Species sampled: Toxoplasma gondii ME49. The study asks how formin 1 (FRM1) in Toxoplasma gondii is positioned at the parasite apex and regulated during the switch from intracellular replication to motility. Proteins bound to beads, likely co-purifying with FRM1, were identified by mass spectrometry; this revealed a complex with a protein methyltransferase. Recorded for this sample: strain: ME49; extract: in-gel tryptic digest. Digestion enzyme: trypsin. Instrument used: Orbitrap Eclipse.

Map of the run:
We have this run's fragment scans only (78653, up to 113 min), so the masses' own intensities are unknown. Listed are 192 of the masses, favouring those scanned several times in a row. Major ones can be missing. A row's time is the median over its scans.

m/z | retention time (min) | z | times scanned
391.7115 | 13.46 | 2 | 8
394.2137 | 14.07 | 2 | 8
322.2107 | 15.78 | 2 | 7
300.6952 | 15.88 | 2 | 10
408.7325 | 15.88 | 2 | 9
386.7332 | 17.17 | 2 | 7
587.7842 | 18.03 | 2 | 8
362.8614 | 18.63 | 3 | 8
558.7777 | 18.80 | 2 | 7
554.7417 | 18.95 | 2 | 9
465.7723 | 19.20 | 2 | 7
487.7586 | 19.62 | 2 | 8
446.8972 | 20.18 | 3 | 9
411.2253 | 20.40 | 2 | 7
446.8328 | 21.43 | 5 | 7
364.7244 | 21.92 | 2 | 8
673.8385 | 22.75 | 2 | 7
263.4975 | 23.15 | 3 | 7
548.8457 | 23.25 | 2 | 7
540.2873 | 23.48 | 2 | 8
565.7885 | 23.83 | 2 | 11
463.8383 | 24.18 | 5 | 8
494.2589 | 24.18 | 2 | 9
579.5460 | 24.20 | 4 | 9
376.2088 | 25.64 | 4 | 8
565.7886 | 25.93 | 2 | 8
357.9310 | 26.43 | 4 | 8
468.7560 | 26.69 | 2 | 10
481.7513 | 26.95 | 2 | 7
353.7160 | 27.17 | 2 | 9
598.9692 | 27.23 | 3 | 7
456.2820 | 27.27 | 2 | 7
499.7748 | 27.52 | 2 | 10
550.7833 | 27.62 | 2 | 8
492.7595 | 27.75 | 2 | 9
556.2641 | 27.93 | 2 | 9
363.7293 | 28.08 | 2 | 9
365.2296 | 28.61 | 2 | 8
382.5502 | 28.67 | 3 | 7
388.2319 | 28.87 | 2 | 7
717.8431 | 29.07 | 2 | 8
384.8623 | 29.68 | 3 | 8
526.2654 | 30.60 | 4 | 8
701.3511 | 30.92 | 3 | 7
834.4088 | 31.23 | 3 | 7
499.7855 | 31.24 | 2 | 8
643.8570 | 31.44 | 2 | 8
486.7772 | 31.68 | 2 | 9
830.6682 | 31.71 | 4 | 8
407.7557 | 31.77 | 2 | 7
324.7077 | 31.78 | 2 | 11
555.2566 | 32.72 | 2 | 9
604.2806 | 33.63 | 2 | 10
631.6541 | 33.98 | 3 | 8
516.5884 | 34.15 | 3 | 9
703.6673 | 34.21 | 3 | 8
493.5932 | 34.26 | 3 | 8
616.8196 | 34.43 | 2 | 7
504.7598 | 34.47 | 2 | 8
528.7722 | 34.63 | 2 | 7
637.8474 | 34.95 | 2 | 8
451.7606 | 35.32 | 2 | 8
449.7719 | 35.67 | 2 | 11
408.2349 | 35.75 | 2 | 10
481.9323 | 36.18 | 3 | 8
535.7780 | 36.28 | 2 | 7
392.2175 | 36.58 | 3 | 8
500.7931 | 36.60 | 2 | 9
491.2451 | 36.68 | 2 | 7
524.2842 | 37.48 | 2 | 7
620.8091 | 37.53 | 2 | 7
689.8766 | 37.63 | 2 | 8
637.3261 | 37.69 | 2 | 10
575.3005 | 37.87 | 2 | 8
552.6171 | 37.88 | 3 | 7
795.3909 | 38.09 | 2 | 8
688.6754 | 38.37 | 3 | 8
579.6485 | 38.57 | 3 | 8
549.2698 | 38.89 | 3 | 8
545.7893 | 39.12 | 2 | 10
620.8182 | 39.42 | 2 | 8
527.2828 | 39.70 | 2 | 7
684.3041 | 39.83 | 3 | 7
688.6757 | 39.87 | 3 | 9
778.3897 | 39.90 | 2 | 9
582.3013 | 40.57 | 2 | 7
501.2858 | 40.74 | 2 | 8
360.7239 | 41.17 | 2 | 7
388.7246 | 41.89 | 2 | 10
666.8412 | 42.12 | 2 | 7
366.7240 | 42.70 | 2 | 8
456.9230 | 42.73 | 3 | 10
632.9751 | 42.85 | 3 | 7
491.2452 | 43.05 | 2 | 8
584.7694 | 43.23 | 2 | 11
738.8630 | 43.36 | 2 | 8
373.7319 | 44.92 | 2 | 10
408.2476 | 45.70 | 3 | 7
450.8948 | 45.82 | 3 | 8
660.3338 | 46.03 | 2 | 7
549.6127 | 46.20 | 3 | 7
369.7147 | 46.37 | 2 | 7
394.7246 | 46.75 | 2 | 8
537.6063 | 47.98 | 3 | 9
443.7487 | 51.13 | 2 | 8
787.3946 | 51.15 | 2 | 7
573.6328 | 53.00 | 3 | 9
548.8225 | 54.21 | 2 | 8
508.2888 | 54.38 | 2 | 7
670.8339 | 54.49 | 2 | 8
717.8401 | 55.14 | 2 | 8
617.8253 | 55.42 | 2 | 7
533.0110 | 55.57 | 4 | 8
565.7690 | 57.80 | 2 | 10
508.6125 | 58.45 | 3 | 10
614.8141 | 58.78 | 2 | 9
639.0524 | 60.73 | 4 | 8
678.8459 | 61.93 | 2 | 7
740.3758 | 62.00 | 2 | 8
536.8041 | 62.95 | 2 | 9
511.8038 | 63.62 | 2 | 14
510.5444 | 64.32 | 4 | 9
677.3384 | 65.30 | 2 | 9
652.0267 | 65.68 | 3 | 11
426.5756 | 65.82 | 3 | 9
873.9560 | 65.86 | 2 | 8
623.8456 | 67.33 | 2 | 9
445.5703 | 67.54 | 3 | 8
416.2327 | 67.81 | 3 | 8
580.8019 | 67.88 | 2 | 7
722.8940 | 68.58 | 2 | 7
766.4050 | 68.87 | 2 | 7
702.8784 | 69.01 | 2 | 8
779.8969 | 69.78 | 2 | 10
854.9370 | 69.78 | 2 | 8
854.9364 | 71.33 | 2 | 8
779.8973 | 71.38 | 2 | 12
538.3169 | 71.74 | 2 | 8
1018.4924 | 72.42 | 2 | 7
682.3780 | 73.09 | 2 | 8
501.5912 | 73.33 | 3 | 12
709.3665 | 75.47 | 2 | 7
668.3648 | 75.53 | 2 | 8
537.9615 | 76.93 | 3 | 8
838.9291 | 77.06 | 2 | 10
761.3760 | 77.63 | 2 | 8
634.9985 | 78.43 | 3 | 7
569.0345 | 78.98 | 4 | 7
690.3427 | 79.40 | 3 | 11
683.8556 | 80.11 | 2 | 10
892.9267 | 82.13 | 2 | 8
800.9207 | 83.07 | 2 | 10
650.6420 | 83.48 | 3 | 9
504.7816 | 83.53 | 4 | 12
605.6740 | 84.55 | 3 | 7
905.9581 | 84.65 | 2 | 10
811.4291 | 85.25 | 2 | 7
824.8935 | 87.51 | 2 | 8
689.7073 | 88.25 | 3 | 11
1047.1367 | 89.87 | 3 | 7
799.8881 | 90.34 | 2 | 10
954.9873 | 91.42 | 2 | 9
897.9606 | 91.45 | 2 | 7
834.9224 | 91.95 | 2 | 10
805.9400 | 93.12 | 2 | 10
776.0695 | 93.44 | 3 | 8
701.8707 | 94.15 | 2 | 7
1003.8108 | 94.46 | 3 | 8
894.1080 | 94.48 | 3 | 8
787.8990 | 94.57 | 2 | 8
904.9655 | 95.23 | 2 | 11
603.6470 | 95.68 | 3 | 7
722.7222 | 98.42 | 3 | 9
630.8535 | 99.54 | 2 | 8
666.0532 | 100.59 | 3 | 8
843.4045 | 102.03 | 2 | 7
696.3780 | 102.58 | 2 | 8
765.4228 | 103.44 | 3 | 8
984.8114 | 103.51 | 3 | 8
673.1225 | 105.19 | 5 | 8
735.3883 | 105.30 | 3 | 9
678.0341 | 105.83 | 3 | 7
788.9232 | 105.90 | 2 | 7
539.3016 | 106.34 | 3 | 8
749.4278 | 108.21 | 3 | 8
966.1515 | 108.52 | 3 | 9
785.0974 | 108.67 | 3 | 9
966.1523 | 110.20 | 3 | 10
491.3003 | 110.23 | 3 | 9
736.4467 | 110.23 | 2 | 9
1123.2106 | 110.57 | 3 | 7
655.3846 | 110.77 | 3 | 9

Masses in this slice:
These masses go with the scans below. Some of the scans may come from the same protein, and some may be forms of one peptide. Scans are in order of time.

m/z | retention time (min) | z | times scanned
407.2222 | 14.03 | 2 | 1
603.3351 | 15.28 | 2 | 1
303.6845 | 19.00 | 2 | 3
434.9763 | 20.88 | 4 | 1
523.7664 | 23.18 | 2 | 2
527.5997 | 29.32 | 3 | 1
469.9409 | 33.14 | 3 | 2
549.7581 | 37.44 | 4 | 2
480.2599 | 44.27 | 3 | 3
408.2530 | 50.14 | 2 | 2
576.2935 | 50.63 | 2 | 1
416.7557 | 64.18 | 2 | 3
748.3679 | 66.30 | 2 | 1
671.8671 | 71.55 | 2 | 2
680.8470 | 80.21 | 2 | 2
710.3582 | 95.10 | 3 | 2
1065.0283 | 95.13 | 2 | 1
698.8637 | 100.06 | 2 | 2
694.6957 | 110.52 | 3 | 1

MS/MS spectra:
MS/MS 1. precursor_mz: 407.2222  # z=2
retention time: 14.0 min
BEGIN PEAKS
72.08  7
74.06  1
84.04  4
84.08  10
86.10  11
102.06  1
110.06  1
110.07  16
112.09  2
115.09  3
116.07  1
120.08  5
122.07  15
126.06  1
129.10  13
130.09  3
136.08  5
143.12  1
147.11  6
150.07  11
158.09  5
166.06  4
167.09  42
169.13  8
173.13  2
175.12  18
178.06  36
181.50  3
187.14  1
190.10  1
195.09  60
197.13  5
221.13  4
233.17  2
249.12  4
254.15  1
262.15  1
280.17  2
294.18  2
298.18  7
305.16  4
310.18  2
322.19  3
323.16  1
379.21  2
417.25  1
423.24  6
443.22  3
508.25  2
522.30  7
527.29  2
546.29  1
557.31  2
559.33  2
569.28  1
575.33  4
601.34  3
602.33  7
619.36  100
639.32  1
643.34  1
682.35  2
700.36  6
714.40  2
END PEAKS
Assigned peaks:
imm. V 72.08
imm. T 74.06
imm. H 110.07
imm. R-NH3 112.09
imm. F 120.08
y1-NH3 158.09
a2 167.09
int(PV-CO) 169.13
y1 175.12
b2 195.09
int(PV) 197.13
int(TF-CO) 221.13
int(TF) 249.12
int(PVT-H2O) 280.17
int(PVT) 298.18
y2-NH3 305.16
y5^2 310.18
y2 322.19
y3 423.24
y4 522.30
y5-H2O 601.34
y5-NH3 602.33
y5 619.36
Assignment: GHPVTFR
ID confidence: confident, 99%
Protein: cysteine desulfurase (TGME49_211090, A0A125YX27)

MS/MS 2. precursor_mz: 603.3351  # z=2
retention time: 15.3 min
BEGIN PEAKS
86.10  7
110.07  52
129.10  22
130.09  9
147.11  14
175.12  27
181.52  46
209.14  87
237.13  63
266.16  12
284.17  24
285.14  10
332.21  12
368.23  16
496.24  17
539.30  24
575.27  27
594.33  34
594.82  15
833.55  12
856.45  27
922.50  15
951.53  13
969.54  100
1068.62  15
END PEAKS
Assigned peaks:
imm. L/I 86.10
imm. H 110.07
y1-H2O 129.10
y1-NH3 130.09
y1 147.11
a2 209.14
b2 237.13
y2-H2O 266.16
y2 284.17
b3-H2O 332.21
parent-H2O^2 594.33
parent-NH3^2 594.82
y7 856.45
b8 922.50
y8-H2O 951.53
y8 969.54
Assignment: HVITTQLEHK
ID confidence: confident, 99%
Protein: cysteine desulfurase (TGME49_211090, A0A125YX27)

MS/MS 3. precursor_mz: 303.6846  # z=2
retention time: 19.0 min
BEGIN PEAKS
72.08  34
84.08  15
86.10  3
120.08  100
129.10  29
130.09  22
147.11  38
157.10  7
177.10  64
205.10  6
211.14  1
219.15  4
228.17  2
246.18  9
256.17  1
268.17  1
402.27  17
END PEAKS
Assigned peaks: nothing assigned
Assignment: unidentified

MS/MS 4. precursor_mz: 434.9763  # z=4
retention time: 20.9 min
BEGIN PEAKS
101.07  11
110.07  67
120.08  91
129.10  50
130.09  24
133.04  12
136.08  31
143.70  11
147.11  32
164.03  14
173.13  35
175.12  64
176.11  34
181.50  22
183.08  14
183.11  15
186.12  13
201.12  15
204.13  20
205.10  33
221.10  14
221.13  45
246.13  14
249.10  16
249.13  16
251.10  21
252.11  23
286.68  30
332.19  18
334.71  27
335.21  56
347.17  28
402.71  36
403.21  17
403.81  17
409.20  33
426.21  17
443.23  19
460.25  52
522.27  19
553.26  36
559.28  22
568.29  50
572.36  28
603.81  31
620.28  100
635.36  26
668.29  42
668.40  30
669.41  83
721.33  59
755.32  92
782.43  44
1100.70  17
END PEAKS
Assigned peaks:
imm. Q 101.07
imm. H 110.07
imm. F 120.08
y1-H2O 129.10
y1-NH3 130.09
y1 147.11
y2-H2O 186.12
y2 204.13
b3^2 205.10
y4 332.19
b3 409.20
y5-NH3 443.23
y5 460.25
b9-H2O^2 559.28
b9^2 568.29
b10^2 603.81
b5 635.36
b6 782.43
Assignment: RHDILFHTDAAQGAGK
ID confidence: confident, 99%
Protein: cysteine desulfurase (TGME49_211090, A0A125YX27)

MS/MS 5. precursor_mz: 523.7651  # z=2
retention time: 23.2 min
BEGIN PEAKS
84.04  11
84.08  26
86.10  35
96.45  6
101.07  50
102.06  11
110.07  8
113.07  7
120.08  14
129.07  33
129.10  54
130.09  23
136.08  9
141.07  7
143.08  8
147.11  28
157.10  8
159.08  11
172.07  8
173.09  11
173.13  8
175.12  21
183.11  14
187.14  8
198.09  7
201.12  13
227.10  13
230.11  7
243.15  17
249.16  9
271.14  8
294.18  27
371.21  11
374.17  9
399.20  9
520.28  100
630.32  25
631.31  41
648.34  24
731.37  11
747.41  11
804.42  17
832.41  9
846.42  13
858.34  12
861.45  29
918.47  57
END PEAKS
Assigned peaks:
imm. E-H2O 84.04
imm. K-NH3 84.08
a2 101.07
imm. E 102.06
imm. F 120.08
b2 129.07
y1-H2O 129.10
y1-NH3 130.09
y1 147.11
int(GV) 157.10
int(GGG) 172.07
int(PE) 227.10
int(GGGV) 271.14
y2 294.18
a6 371.21
int(PEF) 374.17
b6 399.20
y4 520.28
y5-H2O 630.32
y5-NH3 631.31
y5 648.34
y6 747.41
y7 804.42
y8 861.45
y9 918.47
Assignment: GAGGGVQPEFK
ID confidence: confident, 99%
Protein: High mobility group protein b1, putative (TGME49_247020, A0A125YL38)

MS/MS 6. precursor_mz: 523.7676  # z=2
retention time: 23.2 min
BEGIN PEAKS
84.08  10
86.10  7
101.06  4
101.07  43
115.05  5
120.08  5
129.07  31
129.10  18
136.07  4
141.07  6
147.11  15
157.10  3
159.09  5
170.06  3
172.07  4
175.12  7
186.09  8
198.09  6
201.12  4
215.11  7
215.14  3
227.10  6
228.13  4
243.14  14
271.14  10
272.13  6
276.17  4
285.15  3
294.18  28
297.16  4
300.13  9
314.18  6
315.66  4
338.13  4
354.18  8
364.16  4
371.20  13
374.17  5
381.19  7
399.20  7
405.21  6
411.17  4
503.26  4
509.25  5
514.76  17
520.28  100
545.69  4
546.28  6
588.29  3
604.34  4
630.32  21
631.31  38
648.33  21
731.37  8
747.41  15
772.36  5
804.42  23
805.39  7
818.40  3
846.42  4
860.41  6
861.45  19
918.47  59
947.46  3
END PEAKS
The same precursor as scan 5 and at about the same time. Shared peaks include that scan's y1, y2, y4, y5, y6, y7, y8 and y9.
Assigned peaks:
imm. K-NH3 84.08
a2 101.07
int(GG) 115.05
imm. F 120.08
b2 129.07
y1-H2O 129.10
y1 147.11
int(GV) 157.10
int(GGG) 172.07
b3 186.09
int(PE) 227.10
int(VQ) 228.13
int(GGGV) 271.14
a5 272.13
y2-H2O 276.17
int(GVQ) 285.15
y2 294.18
b5 300.13
y5-H2O^2 315.66
a6 371.20
int(PEF) 374.17
b6-H2O 381.19
b6 399.20
y3-H2O 405.21
y4-NH3 503.26
b7-H2O 509.25
parent-H2O^2 514.76
y4 520.28
y5-H2O 630.32
y5-NH3 631.31
y5 648.33
y6 747.41
y7 804.42
y8 861.45
y9 918.47
Assignment: GAGGGVQPEFK
ID confidence: confident, 99%
Protein: High mobility group protein b1, putative (TGME49_247020, A0A125YL38)

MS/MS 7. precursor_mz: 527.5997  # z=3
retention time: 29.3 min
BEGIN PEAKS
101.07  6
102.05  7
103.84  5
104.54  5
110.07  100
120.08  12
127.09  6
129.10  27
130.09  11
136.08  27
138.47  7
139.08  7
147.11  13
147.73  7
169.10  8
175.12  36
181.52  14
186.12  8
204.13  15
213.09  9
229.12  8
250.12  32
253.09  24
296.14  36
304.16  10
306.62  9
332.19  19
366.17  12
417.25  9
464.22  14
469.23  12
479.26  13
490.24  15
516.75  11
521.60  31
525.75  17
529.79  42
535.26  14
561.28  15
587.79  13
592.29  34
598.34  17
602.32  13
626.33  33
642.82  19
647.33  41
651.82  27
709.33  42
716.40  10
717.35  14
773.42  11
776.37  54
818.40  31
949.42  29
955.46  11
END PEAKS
Against scan 4, this peptide measures about 156.10 Da lighter. Recurring here: scan 4's y1, y2 and y4. Shifted by that mass, divided by the ion's charge: that scan's b3 to 253.09 (b2 here), b5 to 479.26 (b4 here), b6 to 626.33 (b5 here), b9^2 to 490.24 (b8^2 here), b10^2 to 525.75 (b9^2 here).
Assigned peaks:
imm. Q 101.07
imm. H 110.07
imm. F 120.08
y1-H2O 129.10
y1-NH3 130.09
y1 147.11
y2-H2O 186.12
y2 204.13
int(DI) 229.12
b2 253.09
y4 332.19
b3 366.17
y10-H2O^2 469.23
b4 479.26
b8^2 490.24
b9-H2O^2 516.75
parent-H2O^3 521.60
b9^2 525.75
b10^2 561.28
a5 598.34
y7 602.32
b5 626.33
b14-NH3^2 709.33
y8 717.35
y9 818.40
y10 955.46
Assignment: HDILFHTDAAQGAGK
ID confidence: confident, 99%
Protein: cysteine desulfurase (TGME49_211090, A0A125YX27)

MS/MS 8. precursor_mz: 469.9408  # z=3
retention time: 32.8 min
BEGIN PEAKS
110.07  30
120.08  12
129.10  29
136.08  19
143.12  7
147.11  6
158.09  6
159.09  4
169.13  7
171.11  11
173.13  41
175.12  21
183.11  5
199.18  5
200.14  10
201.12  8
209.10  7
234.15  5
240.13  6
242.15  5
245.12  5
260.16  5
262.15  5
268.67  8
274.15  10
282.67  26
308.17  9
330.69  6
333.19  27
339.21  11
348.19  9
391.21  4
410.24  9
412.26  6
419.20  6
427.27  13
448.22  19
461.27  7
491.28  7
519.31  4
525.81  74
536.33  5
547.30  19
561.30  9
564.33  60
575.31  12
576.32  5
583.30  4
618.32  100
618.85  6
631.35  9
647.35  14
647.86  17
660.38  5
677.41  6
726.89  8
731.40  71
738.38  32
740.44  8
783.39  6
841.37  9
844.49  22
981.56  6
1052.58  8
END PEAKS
Assigned peaks:
imm. H 110.07
b2-H2O^2 120.08
int(VA-CO) 143.12
y1-NH3 158.09
int(VA) 171.11
y1 175.12
int(AH) 209.10
b2-NH3 240.13
y2-NH3 245.12
y2 262.15
b5-NH3^2 274.15
b5^2 282.67
int(VAH) 308.17
b6-NH3^2 330.69
y3 333.19
b6^2 339.21
b4-NH3 410.24
b4 427.27
y4 448.22
y9^2 491.28
a5 536.33
b5-NH3 547.30
y5 561.30
b5 564.33
y11^2 576.32
y6 618.32
y12-H2O^2 631.35
b6-NH3 660.38
b6 677.41
y7 731.40
y8 844.49
y9 981.56
y10 1052.58
Assignment: KQVAHLLGLDASR
ID confidence: confident, 99%
Protein: cysteine desulfurase (TGME49_211090, A0A125YX27)

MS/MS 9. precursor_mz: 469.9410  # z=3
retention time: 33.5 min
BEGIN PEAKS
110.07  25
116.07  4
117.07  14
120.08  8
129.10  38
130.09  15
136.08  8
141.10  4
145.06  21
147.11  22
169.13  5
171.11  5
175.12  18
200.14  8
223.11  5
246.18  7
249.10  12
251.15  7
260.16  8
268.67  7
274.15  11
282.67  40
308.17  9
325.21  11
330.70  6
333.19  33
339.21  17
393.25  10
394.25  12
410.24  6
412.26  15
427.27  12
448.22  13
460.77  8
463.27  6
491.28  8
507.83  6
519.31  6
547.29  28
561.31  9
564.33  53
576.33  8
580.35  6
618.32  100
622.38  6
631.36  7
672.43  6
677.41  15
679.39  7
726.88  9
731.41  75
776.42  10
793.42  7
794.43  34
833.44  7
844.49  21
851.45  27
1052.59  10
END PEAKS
The same precursor as scan 8. Shared peaks include that scan's y3, y4, y6, y7, y8, y9^2, y10 and y11^2.
Assigned peaks:
imm. H 110.07
b2-H2O^2 120.08
int(VA) 171.11
y1 175.12
int(HL) 251.15
b5-NH3^2 274.15
b5^2 282.67
int(VAH) 308.17
b6-NH3^2 330.70
y3 333.19
b6^2 339.21
b4-NH3 410.24
b4 427.27
y4 448.22
y9^2 491.28
b5 564.33
y11^2 576.33
y6 618.32
b6 677.41
y7 731.41
y8 844.49
y10 1052.59
Assignment: KQVAHLLGLDASR
ID confidence: confident, 99%
Protein: cysteine desulfurase (TGME49_211090, A0A125YX27)

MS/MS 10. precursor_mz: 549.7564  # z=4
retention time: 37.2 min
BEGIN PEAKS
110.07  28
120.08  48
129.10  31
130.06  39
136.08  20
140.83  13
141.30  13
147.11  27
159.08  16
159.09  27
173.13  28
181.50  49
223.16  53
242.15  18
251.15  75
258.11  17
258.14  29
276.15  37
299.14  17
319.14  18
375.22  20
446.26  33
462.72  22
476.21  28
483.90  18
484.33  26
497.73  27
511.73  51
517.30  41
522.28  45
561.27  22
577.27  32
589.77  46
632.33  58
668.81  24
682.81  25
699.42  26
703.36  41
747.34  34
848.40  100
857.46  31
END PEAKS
Assigned peaks:
imm. H 110.07
imm. F 120.08
y1-H2O 129.10
y1 147.11
imm. W 159.09
int(AAV) 242.15
int(ADA) 258.11
y2-H2O 258.14
y2 276.15
b3 319.14
y3 375.22
y4 446.26
b9^2 476.21
b10^2 511.73
y5 517.30
b11^2 561.27
b12^2 589.77
y6 632.33
b13^2 682.81
y7 703.36
b14^2 747.34
Assignment: FGNPHSSSHAVGWEADAAVEK
ID confidence: confident, 99%
Protein: cysteine desulfurase (TGME49_211090, A0A125YX27)

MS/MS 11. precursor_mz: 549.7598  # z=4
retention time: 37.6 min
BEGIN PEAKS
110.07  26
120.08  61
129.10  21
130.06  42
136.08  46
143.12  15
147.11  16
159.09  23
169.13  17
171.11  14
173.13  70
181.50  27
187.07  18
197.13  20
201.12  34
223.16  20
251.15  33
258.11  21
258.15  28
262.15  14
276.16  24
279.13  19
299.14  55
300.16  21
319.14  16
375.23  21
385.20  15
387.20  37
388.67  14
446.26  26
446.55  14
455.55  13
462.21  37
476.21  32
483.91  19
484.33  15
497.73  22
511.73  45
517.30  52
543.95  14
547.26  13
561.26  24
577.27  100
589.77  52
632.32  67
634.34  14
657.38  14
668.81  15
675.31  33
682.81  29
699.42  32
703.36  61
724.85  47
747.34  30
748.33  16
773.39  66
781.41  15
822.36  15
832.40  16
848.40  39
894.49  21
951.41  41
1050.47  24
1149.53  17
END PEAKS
Same precursor as scan 10 and at about the same time. Shared peaks include that scan's b14^2, y1, y2, y3, y4, y5, y6 and y7.
Assigned peaks:
imm. H 110.07
imm. F 120.08
y1-H2O 129.10
y1 147.11
imm. W 159.09
int(ADA) 258.11
y2-H2O 258.15
y2 276.16
int(AVE) 300.16
b3 319.14
y3 375.23
y4 446.26
b13^3 455.55
b9^2 476.21
b10^2 511.73
y5 517.30
b11^2 561.26
b12^2 589.77
y6 632.32
b13^2 682.81
y7 703.36
b14^2 747.34
y8 832.40
b9 951.41
Assignment: FGNPHSSSHAVGWEADAAVEK
ID confidence: confident, 99%
Protein: cysteine desulfurase (TGME49_211090, A0A125YX27)

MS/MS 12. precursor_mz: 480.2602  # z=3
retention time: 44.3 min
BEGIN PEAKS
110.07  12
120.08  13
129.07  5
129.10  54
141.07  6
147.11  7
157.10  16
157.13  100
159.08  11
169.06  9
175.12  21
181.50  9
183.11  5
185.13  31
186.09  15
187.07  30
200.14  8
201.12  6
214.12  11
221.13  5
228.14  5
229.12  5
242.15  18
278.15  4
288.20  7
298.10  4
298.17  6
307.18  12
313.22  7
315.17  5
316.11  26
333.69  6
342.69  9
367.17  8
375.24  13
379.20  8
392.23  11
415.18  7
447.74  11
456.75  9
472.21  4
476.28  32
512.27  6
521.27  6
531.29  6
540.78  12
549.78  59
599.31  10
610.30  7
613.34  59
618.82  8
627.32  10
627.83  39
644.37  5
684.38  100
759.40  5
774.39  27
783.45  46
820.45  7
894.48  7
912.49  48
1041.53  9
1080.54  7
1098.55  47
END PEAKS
Assigned peaks:
imm. H 110.07
int(GV-CO) 129.10
int(GV) 157.10
a2 157.13
int(GE-CO) 159.08
int(GE-H2O) 169.06
y1 175.12
int(SL-H2O) 183.11
b2 185.13
int(GE) 187.07
int(SL) 201.12
int(GVG) 214.12
int(EV) 229.12
b3 242.15
y2 288.20
int(GEE-H2O) 298.10
y5-H2O^2 298.17
y5^2 307.18
int(GEE) 316.11
y6-H2O^2 333.69
y6^2 342.69
y3 375.24
y7^2 392.23
int(VGEE) 415.18
y8-H2O^2 447.74
y8^2 456.75
y4 476.28
y9-H2O^2 512.27
y9^2 521.27
y10-H2O^2 540.78
y10^2 549.78
y11^2 599.31
y5 613.34
y12-H2O^2 618.82
y12^2 627.83
y6 684.38
y7 783.45
y8-H2O 894.48
y8 912.49
y9 1041.53
y10-H2O 1080.54
y10 1098.55
Assignment: ALGVGEEVAHTSLR
ID confidence: confident, 99%
Protein: cysteine desulfurase (TGME49_211090, A0A125YX27)

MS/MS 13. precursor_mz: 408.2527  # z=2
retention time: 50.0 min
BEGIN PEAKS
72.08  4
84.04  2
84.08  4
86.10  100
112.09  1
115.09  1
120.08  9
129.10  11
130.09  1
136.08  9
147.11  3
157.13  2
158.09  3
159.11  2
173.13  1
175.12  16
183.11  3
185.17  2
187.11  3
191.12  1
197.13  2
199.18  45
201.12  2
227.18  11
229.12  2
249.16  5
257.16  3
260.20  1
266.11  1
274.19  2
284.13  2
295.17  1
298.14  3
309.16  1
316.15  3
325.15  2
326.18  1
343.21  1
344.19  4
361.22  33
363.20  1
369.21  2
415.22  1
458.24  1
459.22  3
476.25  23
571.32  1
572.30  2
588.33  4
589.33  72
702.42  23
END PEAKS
Assigned peaks:
imm. V 72.08
imm. L/I 86.10
imm. R-NH3 112.09
y1-NH3 158.09
int(SV-CO) 159.11
y1 175.12
int(SV) 187.11
a2 199.18
int(LD-CO) 201.12
b2 227.18
int(LD) 229.12
y2-NH3 257.16
y2 274.19
y5^2 295.17
int(LDS-H2O) 298.14
int(LDS) 316.15
y3-H2O 343.21
y3-NH3 344.19
y3 361.22
int(LDSV) 415.22
y4-H2O 458.24
y4-NH3 459.22
y4 476.25
y5-H2O 571.32
y5-NH3 572.30
y5 589.33
y6 702.42
Assignment: LLLDSVR
ID confidence: confident, 99%
Protein: cysteine desulfurase (TGME49_211090, A0A125YX27)

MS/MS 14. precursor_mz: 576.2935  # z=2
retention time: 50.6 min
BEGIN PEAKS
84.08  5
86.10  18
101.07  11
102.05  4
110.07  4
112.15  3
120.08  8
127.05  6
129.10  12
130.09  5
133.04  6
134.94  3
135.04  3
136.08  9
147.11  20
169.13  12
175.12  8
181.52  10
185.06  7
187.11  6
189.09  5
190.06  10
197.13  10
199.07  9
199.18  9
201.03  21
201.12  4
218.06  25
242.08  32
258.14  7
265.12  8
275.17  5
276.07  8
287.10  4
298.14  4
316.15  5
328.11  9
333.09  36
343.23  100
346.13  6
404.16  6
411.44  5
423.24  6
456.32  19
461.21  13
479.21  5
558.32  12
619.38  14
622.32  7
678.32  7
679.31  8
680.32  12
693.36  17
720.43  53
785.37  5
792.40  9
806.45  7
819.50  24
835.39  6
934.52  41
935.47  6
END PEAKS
Assigned peaks:
imm. K-NH3 84.08
imm. L/I 86.10
y1-H2O 129.10
y1-NH3 130.09
imm. C(cam) 133.04
imm. Y 136.08
y1 147.11
int(PV-CO) 169.13
a2 190.06
int(PV) 197.13
int(VT) 201.12
b2 218.06
int(TY) 265.12
int(C(cam)D) 276.07
int(DVT-H2O) 298.14
int(DVT) 316.15
b3 333.09
y3 343.23
y4 456.32
int(DVTY) 479.21
y5 619.38
y6 720.43
y7 819.50
y8 934.52
Assignment: GC(cam)DVTYLPVK
ID confidence: confident, 99%
Protein: cysteine desulfurase (TGME49_211090, A0A125YX27)

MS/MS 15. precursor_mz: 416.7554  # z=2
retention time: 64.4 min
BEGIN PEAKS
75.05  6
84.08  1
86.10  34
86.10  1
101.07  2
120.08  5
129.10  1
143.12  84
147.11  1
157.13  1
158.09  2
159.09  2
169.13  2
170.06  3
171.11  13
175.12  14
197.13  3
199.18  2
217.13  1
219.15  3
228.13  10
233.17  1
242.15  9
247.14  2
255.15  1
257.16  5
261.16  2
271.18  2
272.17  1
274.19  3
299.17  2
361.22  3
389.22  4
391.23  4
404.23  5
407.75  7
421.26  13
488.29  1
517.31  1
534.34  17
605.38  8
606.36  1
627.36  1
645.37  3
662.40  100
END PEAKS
Assigned peaks:
imm. L/I 86.10
imm. F 120.08
a2 143.12
y1-NH3 158.09
b2 171.11
y1 175.12
int(FV-CO) 219.15
b3 228.13
int(LF-CO) 233.17
int(IGA) 242.15
int(FV) 247.14
y2-NH3 257.16
int(LF) 261.16
a4 271.18
y2 274.19
b4 299.17
int(GALF) 389.22
y3-NH3 404.23
parent-H2O^2 407.75
y3 421.26
y4-NH3 517.31
y4 534.34
y5 605.38
y6-NH3 645.37
y6 662.40
Assignment: GIGALFVR
ID confidence: confident, 99%
Protein: cysteine desulfurase (TGME49_211090, A0A125YX27)

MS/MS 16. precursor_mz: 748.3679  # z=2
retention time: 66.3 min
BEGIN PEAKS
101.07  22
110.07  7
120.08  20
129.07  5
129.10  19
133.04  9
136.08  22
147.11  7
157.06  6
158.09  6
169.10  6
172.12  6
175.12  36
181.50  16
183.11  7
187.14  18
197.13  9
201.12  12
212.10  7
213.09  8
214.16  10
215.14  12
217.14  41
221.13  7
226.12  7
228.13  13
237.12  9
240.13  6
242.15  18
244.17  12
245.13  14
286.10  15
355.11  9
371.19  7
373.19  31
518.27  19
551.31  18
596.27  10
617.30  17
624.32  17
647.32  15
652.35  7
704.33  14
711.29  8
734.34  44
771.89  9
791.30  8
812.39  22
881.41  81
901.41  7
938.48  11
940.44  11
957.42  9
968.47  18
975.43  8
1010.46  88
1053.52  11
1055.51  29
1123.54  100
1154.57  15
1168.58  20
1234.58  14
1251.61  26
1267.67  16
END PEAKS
Assigned peaks:
imm. Q 101.07
imm. F 120.08
int(GA) 129.07
y1-NH3 158.09
y1 175.12
int(LQ-CO) 214.16
a2 217.14
int(LQ) 242.15
b2 245.13
int(QLE) 371.19
b3 373.19
y5 518.27
y11-H2O^2 617.30
y6 647.32
y7 734.34
y8 881.41
y9 1010.46
y10 1123.54
y11-NH3 1234.58
y11 1251.61
Assignment: MLQLEFSESQGAR
ID confidence: confident, 99%
Protein: cysteine desulfurase (TGME49_211090, A0A125YX27)

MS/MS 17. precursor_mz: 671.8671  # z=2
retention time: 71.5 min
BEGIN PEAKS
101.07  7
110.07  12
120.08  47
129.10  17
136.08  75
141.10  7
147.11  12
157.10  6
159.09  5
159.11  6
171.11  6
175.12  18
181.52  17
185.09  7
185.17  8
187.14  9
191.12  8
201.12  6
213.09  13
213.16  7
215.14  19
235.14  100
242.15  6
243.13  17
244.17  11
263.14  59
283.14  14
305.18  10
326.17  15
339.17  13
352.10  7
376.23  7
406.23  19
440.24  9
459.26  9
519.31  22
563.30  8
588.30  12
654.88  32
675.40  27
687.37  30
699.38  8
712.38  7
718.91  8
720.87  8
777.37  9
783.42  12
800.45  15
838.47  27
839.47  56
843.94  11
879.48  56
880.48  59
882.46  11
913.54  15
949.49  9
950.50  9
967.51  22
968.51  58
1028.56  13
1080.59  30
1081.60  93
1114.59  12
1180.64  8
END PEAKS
Assigned peaks:
y1-H2O 129.10
imm. Y 136.08
y1 147.11
a2 235.14
b2 263.14
y3 305.18
b3 376.23
y4 406.23
y5 519.31
y7 675.40
y8 838.47
y9 967.51
y10 1080.59
Assignment: YVIEYGVLTGTK
ID confidence: confident, 99%
Protein: High mobility group protein b1, putative (TGME49_247020, A0A125YL38)
Probably co-isolated: FAPDLLVEGSAPK [z=2] - y2 244.17, y6 588.30, y7 687.37, y8 800.45, y9 913.54, y10 1028.56

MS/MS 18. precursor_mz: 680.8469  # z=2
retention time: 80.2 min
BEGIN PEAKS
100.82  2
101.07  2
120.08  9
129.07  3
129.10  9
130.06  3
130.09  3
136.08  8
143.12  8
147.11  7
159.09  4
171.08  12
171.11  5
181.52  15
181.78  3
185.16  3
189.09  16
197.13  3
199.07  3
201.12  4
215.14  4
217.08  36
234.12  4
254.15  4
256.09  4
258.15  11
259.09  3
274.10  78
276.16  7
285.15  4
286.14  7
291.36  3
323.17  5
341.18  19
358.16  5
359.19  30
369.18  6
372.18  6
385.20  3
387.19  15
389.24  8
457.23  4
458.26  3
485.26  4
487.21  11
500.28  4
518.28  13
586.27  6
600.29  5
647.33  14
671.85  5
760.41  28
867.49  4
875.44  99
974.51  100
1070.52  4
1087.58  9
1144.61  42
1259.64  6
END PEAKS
Assigned peaks:
y1-H2O 129.10
y1-NH3 130.09
int(GL-CO) 143.12
y1 147.11
int(GL) 171.11
a2 189.09
b2-H2O 199.07
b2 217.08
b3-H2O 256.09
y2-H2O 258.15
int(EE) 259.09
b3 274.10
y2 276.16
int(DGL) 286.14
int(DLE) 358.16
a4 359.19
b4-H2O 369.18
int(LEE) 372.18
b4 387.19
y3 389.24
int(VDLE) 457.23
int(DLEE) 487.21
y4-H2O 500.28
y4 518.28
y5 647.33
y6 760.41
y7 875.44
y8 974.51
y9 1087.58
y10 1144.61
y11 1259.64
Assignment: TDGLVDLEELEK
ID confidence: confident, 99%
Protein: cysteine desulfurase (TGME49_211090, A0A125YX27)

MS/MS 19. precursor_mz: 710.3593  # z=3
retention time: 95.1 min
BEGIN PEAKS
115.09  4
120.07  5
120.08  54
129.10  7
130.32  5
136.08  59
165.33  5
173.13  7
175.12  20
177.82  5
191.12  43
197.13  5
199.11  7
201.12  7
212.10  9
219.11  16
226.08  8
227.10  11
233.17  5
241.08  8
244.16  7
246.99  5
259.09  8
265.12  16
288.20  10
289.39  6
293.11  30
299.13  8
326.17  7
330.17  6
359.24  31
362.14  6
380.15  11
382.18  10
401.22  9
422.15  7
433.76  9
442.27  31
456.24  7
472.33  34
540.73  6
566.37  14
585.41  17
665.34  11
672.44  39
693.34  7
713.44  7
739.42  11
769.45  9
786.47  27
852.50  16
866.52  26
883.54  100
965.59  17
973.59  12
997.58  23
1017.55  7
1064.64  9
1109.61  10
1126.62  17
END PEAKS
Assigned peaks:
imm. F 120.08
imm. Y 136.08
int(SL-CO) 173.13
y1 175.12
a2 191.12
int(SL) 201.12
int(NP) 212.10
b2 219.11
int(EE-H2O) 241.08
int(EE) 259.09
int(YE-CO) 265.12
y2 288.20
int(YE) 293.11
int(PNS) 299.13
int(ESL) 330.17
y3 359.24
int(YES-H2O) 362.14
int(YES) 380.15
b3 382.18
int(YEE) 422.15
y8-NH3^2 433.76
y8^2 442.27
y4 472.33
y5 585.41
y6 672.44
b6-H2O 693.34
y7-NH3 769.45
y7 786.47
y8-NH3 866.52
y8 883.54
y9 997.58
y10-NH3 1109.61
y10 1126.62
Assignment: AFYESLYEENPNSLIALR
ID confidence: confident, 99%
Protein: High mobility group protein b1, putative (TGME49_247020, A0A125YL38)

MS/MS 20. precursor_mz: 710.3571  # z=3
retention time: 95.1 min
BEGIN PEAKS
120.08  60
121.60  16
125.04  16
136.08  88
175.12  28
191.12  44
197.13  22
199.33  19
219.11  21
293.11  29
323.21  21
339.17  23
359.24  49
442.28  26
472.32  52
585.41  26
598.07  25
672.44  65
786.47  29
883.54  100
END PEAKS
Same precursor as scan 19 and at about the same time. Recurring here: scan 19's y1, y3, y4, y5, y6, y7, y8 and y8^2.
Assigned peaks:
imm. F 120.08
imm. Y 136.08
y1 175.12
a2 191.12
b2 219.11
int(YE) 293.11
y3 359.24
y8^2 442.28
y4 472.32
y5 585.41
y6 672.44
y7 786.47
y8 883.54
Assignment: AFYESLYEENPNSLIALR
ID confidence: fairly confident, 90%
Protein: High mobility group protein b1, putative (TGME49_247020, A0A125YL38)

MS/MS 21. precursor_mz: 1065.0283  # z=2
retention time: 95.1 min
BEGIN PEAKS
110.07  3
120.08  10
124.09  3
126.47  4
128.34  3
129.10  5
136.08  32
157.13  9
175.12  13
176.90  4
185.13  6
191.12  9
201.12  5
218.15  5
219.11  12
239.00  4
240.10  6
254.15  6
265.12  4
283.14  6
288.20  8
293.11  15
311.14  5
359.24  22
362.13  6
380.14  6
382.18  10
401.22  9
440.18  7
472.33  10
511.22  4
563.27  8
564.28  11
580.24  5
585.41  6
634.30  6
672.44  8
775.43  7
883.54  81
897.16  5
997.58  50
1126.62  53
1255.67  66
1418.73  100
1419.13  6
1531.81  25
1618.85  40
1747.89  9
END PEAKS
The same neutral mass as scan 20, at another charge and at about the same time. Shared peaks include scan 20's b2, y1, y3, y4, y5, y6 and y8.
Assigned peaks:
imm. F 120.08
imm. Y 136.08
int(IA-CO) 157.13
y1 175.12
int(IA) 185.13
a2 191.12
int(SL) 201.12
b2 219.11
int(YE-CO) 265.12
int(FY-CO) 283.14
y2 288.20
int(YE) 293.11
int(FY) 311.14
y3 359.24
int(YES-H2O) 362.13
int(YES) 380.14
b3 382.18
int(FYE) 440.18
y4 472.33
b4 511.22
b5-H2O 580.24
y5 585.41
y6 672.44
y8 883.54
y9 997.58
y10 1126.62
y11 1255.67
y12 1418.73
y13 1531.81
y14 1618.85
y15 1747.89
Assignment: AFYESLYEENPNSLIALR
ID confidence: confident, 99%
Protein: High mobility group protein b1, putative (TGME49_247020, A0A125YL38)

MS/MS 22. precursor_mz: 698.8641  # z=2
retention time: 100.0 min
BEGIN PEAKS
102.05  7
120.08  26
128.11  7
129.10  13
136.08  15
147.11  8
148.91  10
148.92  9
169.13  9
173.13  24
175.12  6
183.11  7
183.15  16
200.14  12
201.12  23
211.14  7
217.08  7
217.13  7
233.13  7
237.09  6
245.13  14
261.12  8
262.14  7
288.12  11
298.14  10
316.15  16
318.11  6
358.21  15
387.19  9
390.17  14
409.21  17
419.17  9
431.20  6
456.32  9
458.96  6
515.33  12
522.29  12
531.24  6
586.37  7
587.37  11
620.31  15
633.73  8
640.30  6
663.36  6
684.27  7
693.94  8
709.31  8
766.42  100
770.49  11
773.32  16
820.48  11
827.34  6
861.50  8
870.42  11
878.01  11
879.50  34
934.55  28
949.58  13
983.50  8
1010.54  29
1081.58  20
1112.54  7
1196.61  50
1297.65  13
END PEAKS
Assigned peaks:
imm. F 120.08
y1-H2O 129.10
y1 147.11
a2 173.13
b2-H2O 183.11
int(LP-CO) 183.15
b2 201.12
int(LP) 211.14
int(TD) 217.08
int(PF-CO) 217.13
int(PF) 245.13
y2 262.14
int(TDA) 288.12
b3-H2O 298.14
b3 316.15
int(DAM) 318.11
int(LPF) 358.21
b4 387.19
y3 409.21
int(DAML) 431.20
y4 522.29
int(PFLFD) 620.31
y6 766.42
y7 879.50
y8 1010.54
y9 1081.58
y10 1196.61
y11 1297.65
Assignment: VTDAMLPFLFDK
ID confidence: confident, 99%
Protein: cysteine desulfurase (TGME49_211090, A0A125YX27)

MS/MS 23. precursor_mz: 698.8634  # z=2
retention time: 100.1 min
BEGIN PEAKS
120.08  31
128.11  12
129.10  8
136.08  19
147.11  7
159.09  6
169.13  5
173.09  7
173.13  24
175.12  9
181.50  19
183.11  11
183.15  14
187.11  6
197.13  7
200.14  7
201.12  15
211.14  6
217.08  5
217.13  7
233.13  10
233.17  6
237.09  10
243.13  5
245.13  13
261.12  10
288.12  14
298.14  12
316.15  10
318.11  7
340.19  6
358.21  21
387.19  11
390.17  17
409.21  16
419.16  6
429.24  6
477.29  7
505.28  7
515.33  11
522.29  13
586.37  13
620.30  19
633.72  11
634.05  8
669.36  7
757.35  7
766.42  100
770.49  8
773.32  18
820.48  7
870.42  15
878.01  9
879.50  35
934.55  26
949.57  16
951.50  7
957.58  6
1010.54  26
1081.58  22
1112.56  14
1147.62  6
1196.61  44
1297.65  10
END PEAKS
The same precursor as scan 22 and at about the same time. Shared peaks include scan 22's y3, y4, y6, y7, y8, y9, y10 and y11.
Assigned peaks:
imm. F 120.08
y1-H2O 129.10
y1 147.11
a2 173.13
b2-H2O 183.11
int(LP-CO) 183.15
b2 201.12
int(LP) 211.14
int(TD) 217.08
int(PF-CO) 217.13
int(PF) 245.13
int(TDA) 288.12
b3-H2O 298.14
b3 316.15
int(DAM) 318.11
int(LPF) 358.21
b4 387.19
y3 409.21
int(TDAM) 419.16
y4 522.29
y5 669.36
y6 766.42
y7 879.50
y8 1010.54
y9 1081.58
y10 1196.61
y11 1297.65
Assignment: VTDAMLPFLFDK
ID confidence: confident, 99%
Protein: cysteine desulfurase (TGME49_211090, A0A125YX27)

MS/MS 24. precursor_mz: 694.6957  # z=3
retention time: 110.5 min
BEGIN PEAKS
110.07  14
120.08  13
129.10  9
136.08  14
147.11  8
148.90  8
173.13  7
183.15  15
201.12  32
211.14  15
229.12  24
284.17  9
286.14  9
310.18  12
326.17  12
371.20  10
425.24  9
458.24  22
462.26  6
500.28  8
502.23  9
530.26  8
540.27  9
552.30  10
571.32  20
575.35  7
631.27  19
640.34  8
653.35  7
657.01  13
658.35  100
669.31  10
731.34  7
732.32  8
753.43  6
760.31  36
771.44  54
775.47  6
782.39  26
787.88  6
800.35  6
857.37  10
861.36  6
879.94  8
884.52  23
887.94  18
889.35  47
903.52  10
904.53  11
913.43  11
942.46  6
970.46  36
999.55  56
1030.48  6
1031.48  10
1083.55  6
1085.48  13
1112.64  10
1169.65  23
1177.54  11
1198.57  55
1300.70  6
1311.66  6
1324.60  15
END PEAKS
Assigned peaks:
imm. H 110.07
y1-H2O 129.10
y1 147.11
int(LS-CO) 173.13
a2 183.15
int(LS) 201.12
b2 211.14
int(ID) 229.12
y2 284.17
int(GID) 286.14
int(PID) 326.17
y3 371.20
int(PIDV) 425.24
y4 458.24
y9^2 500.28
int(PIDVD) 540.27
y5 571.32
y6-H2O 640.34
b6 653.35
y18^3 657.01
y6 658.35
int(PIDVDE) 669.31
y7-H2O 753.43
y7 771.44
b7 782.39
y16^2 879.94
y8 884.52
b8 913.43
a9 942.46
b9 970.46
y9 999.55
b10 1083.55
y10 1112.64
y11 1169.65
b11 1198.57
y12 1300.70
b12 1311.66
Assignment: LPIDVDEMGIDLLSLSSHK
ID confidence: confident, 99%
Protein: cysteine desulfurase (TGME49_211090, A0A125YX27)

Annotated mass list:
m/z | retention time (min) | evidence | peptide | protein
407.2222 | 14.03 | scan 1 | GHPVTFR | cysteine desulfurase (A0A125YX27)
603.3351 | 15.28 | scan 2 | HVITTQLEHK | cysteine desulfurase (A0A125YX27)
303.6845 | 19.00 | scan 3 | unknown | -
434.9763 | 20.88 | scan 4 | RHDILFHTDAAQGAGK | cysteine desulfurase (A0A125YX27)
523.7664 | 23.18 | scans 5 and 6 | GAGGGVQPEFK | High mobility group protein b1, putative (A0A125YL38)
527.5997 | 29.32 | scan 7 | HDILFHTDAAQGAGK | cysteine desulfurase (A0A125YX27)
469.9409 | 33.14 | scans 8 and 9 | KQVAHLLGLDASR | cysteine desulfurase (A0A125YX27)
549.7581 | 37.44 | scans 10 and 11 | FGNPHSSSHAVGWEADAAVEK | cysteine desulfurase (A0A125YX27)
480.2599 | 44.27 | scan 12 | ALGVGEEVAHTSLR | cysteine desulfurase (A0A125YX27)
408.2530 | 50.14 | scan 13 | LLLDSVR | cysteine desulfurase (A0A125YX27)
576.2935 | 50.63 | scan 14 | GC(cam)DVTYLPVK | cysteine desulfurase (A0A125YX27)
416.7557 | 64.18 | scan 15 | GIGALFVR | cysteine desulfurase (A0A125YX27)
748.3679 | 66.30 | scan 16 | MLQLEFSESQGAR | cysteine desulfurase (A0A125YX27)
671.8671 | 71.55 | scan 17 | YVIEYGVLTGTK | High mobility group protein b1, putative (A0A125YL38)
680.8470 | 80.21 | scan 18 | TDGLVDLEELEK | cysteine desulfurase (A0A125YX27)
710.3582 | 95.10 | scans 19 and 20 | AFYESLYEENPNSLIALR | High mobility group protein b1, putative (A0A125YL38)
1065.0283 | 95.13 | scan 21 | AFYESLYEENPNSLIALR | High mobility group protein b1, putative (A0A125YL38)
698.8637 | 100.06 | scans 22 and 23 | VTDAMLPFLFDK | cysteine desulfurase (A0A125YX27)
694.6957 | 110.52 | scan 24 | LPIDVDEMGIDLLSLSSHK | cysteine desulfurase (A0A125YX27)

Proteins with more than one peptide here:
- Scans 1, 2, 4, 7, 8, 9, 10, 11, 12, 13, 14, 15, 16, 18, 22, 23 and 24: 14 peptides of cysteine desulfurase (TGME49_211090, A0A125YX27). These scans cover residues 205-237, 240-252, 280-286, 303-312, 320-354, 387-421, 427-434, 492-498 and 558-571 of its 632 residues.
- Scans 5, 6, 17, 19, 20 and 21: 3 peptides of High mobility group protein b1, putative (TGME49_247020, A0A125YL38). These scans cover residues 175-204 and 223-233 of its 259 residues.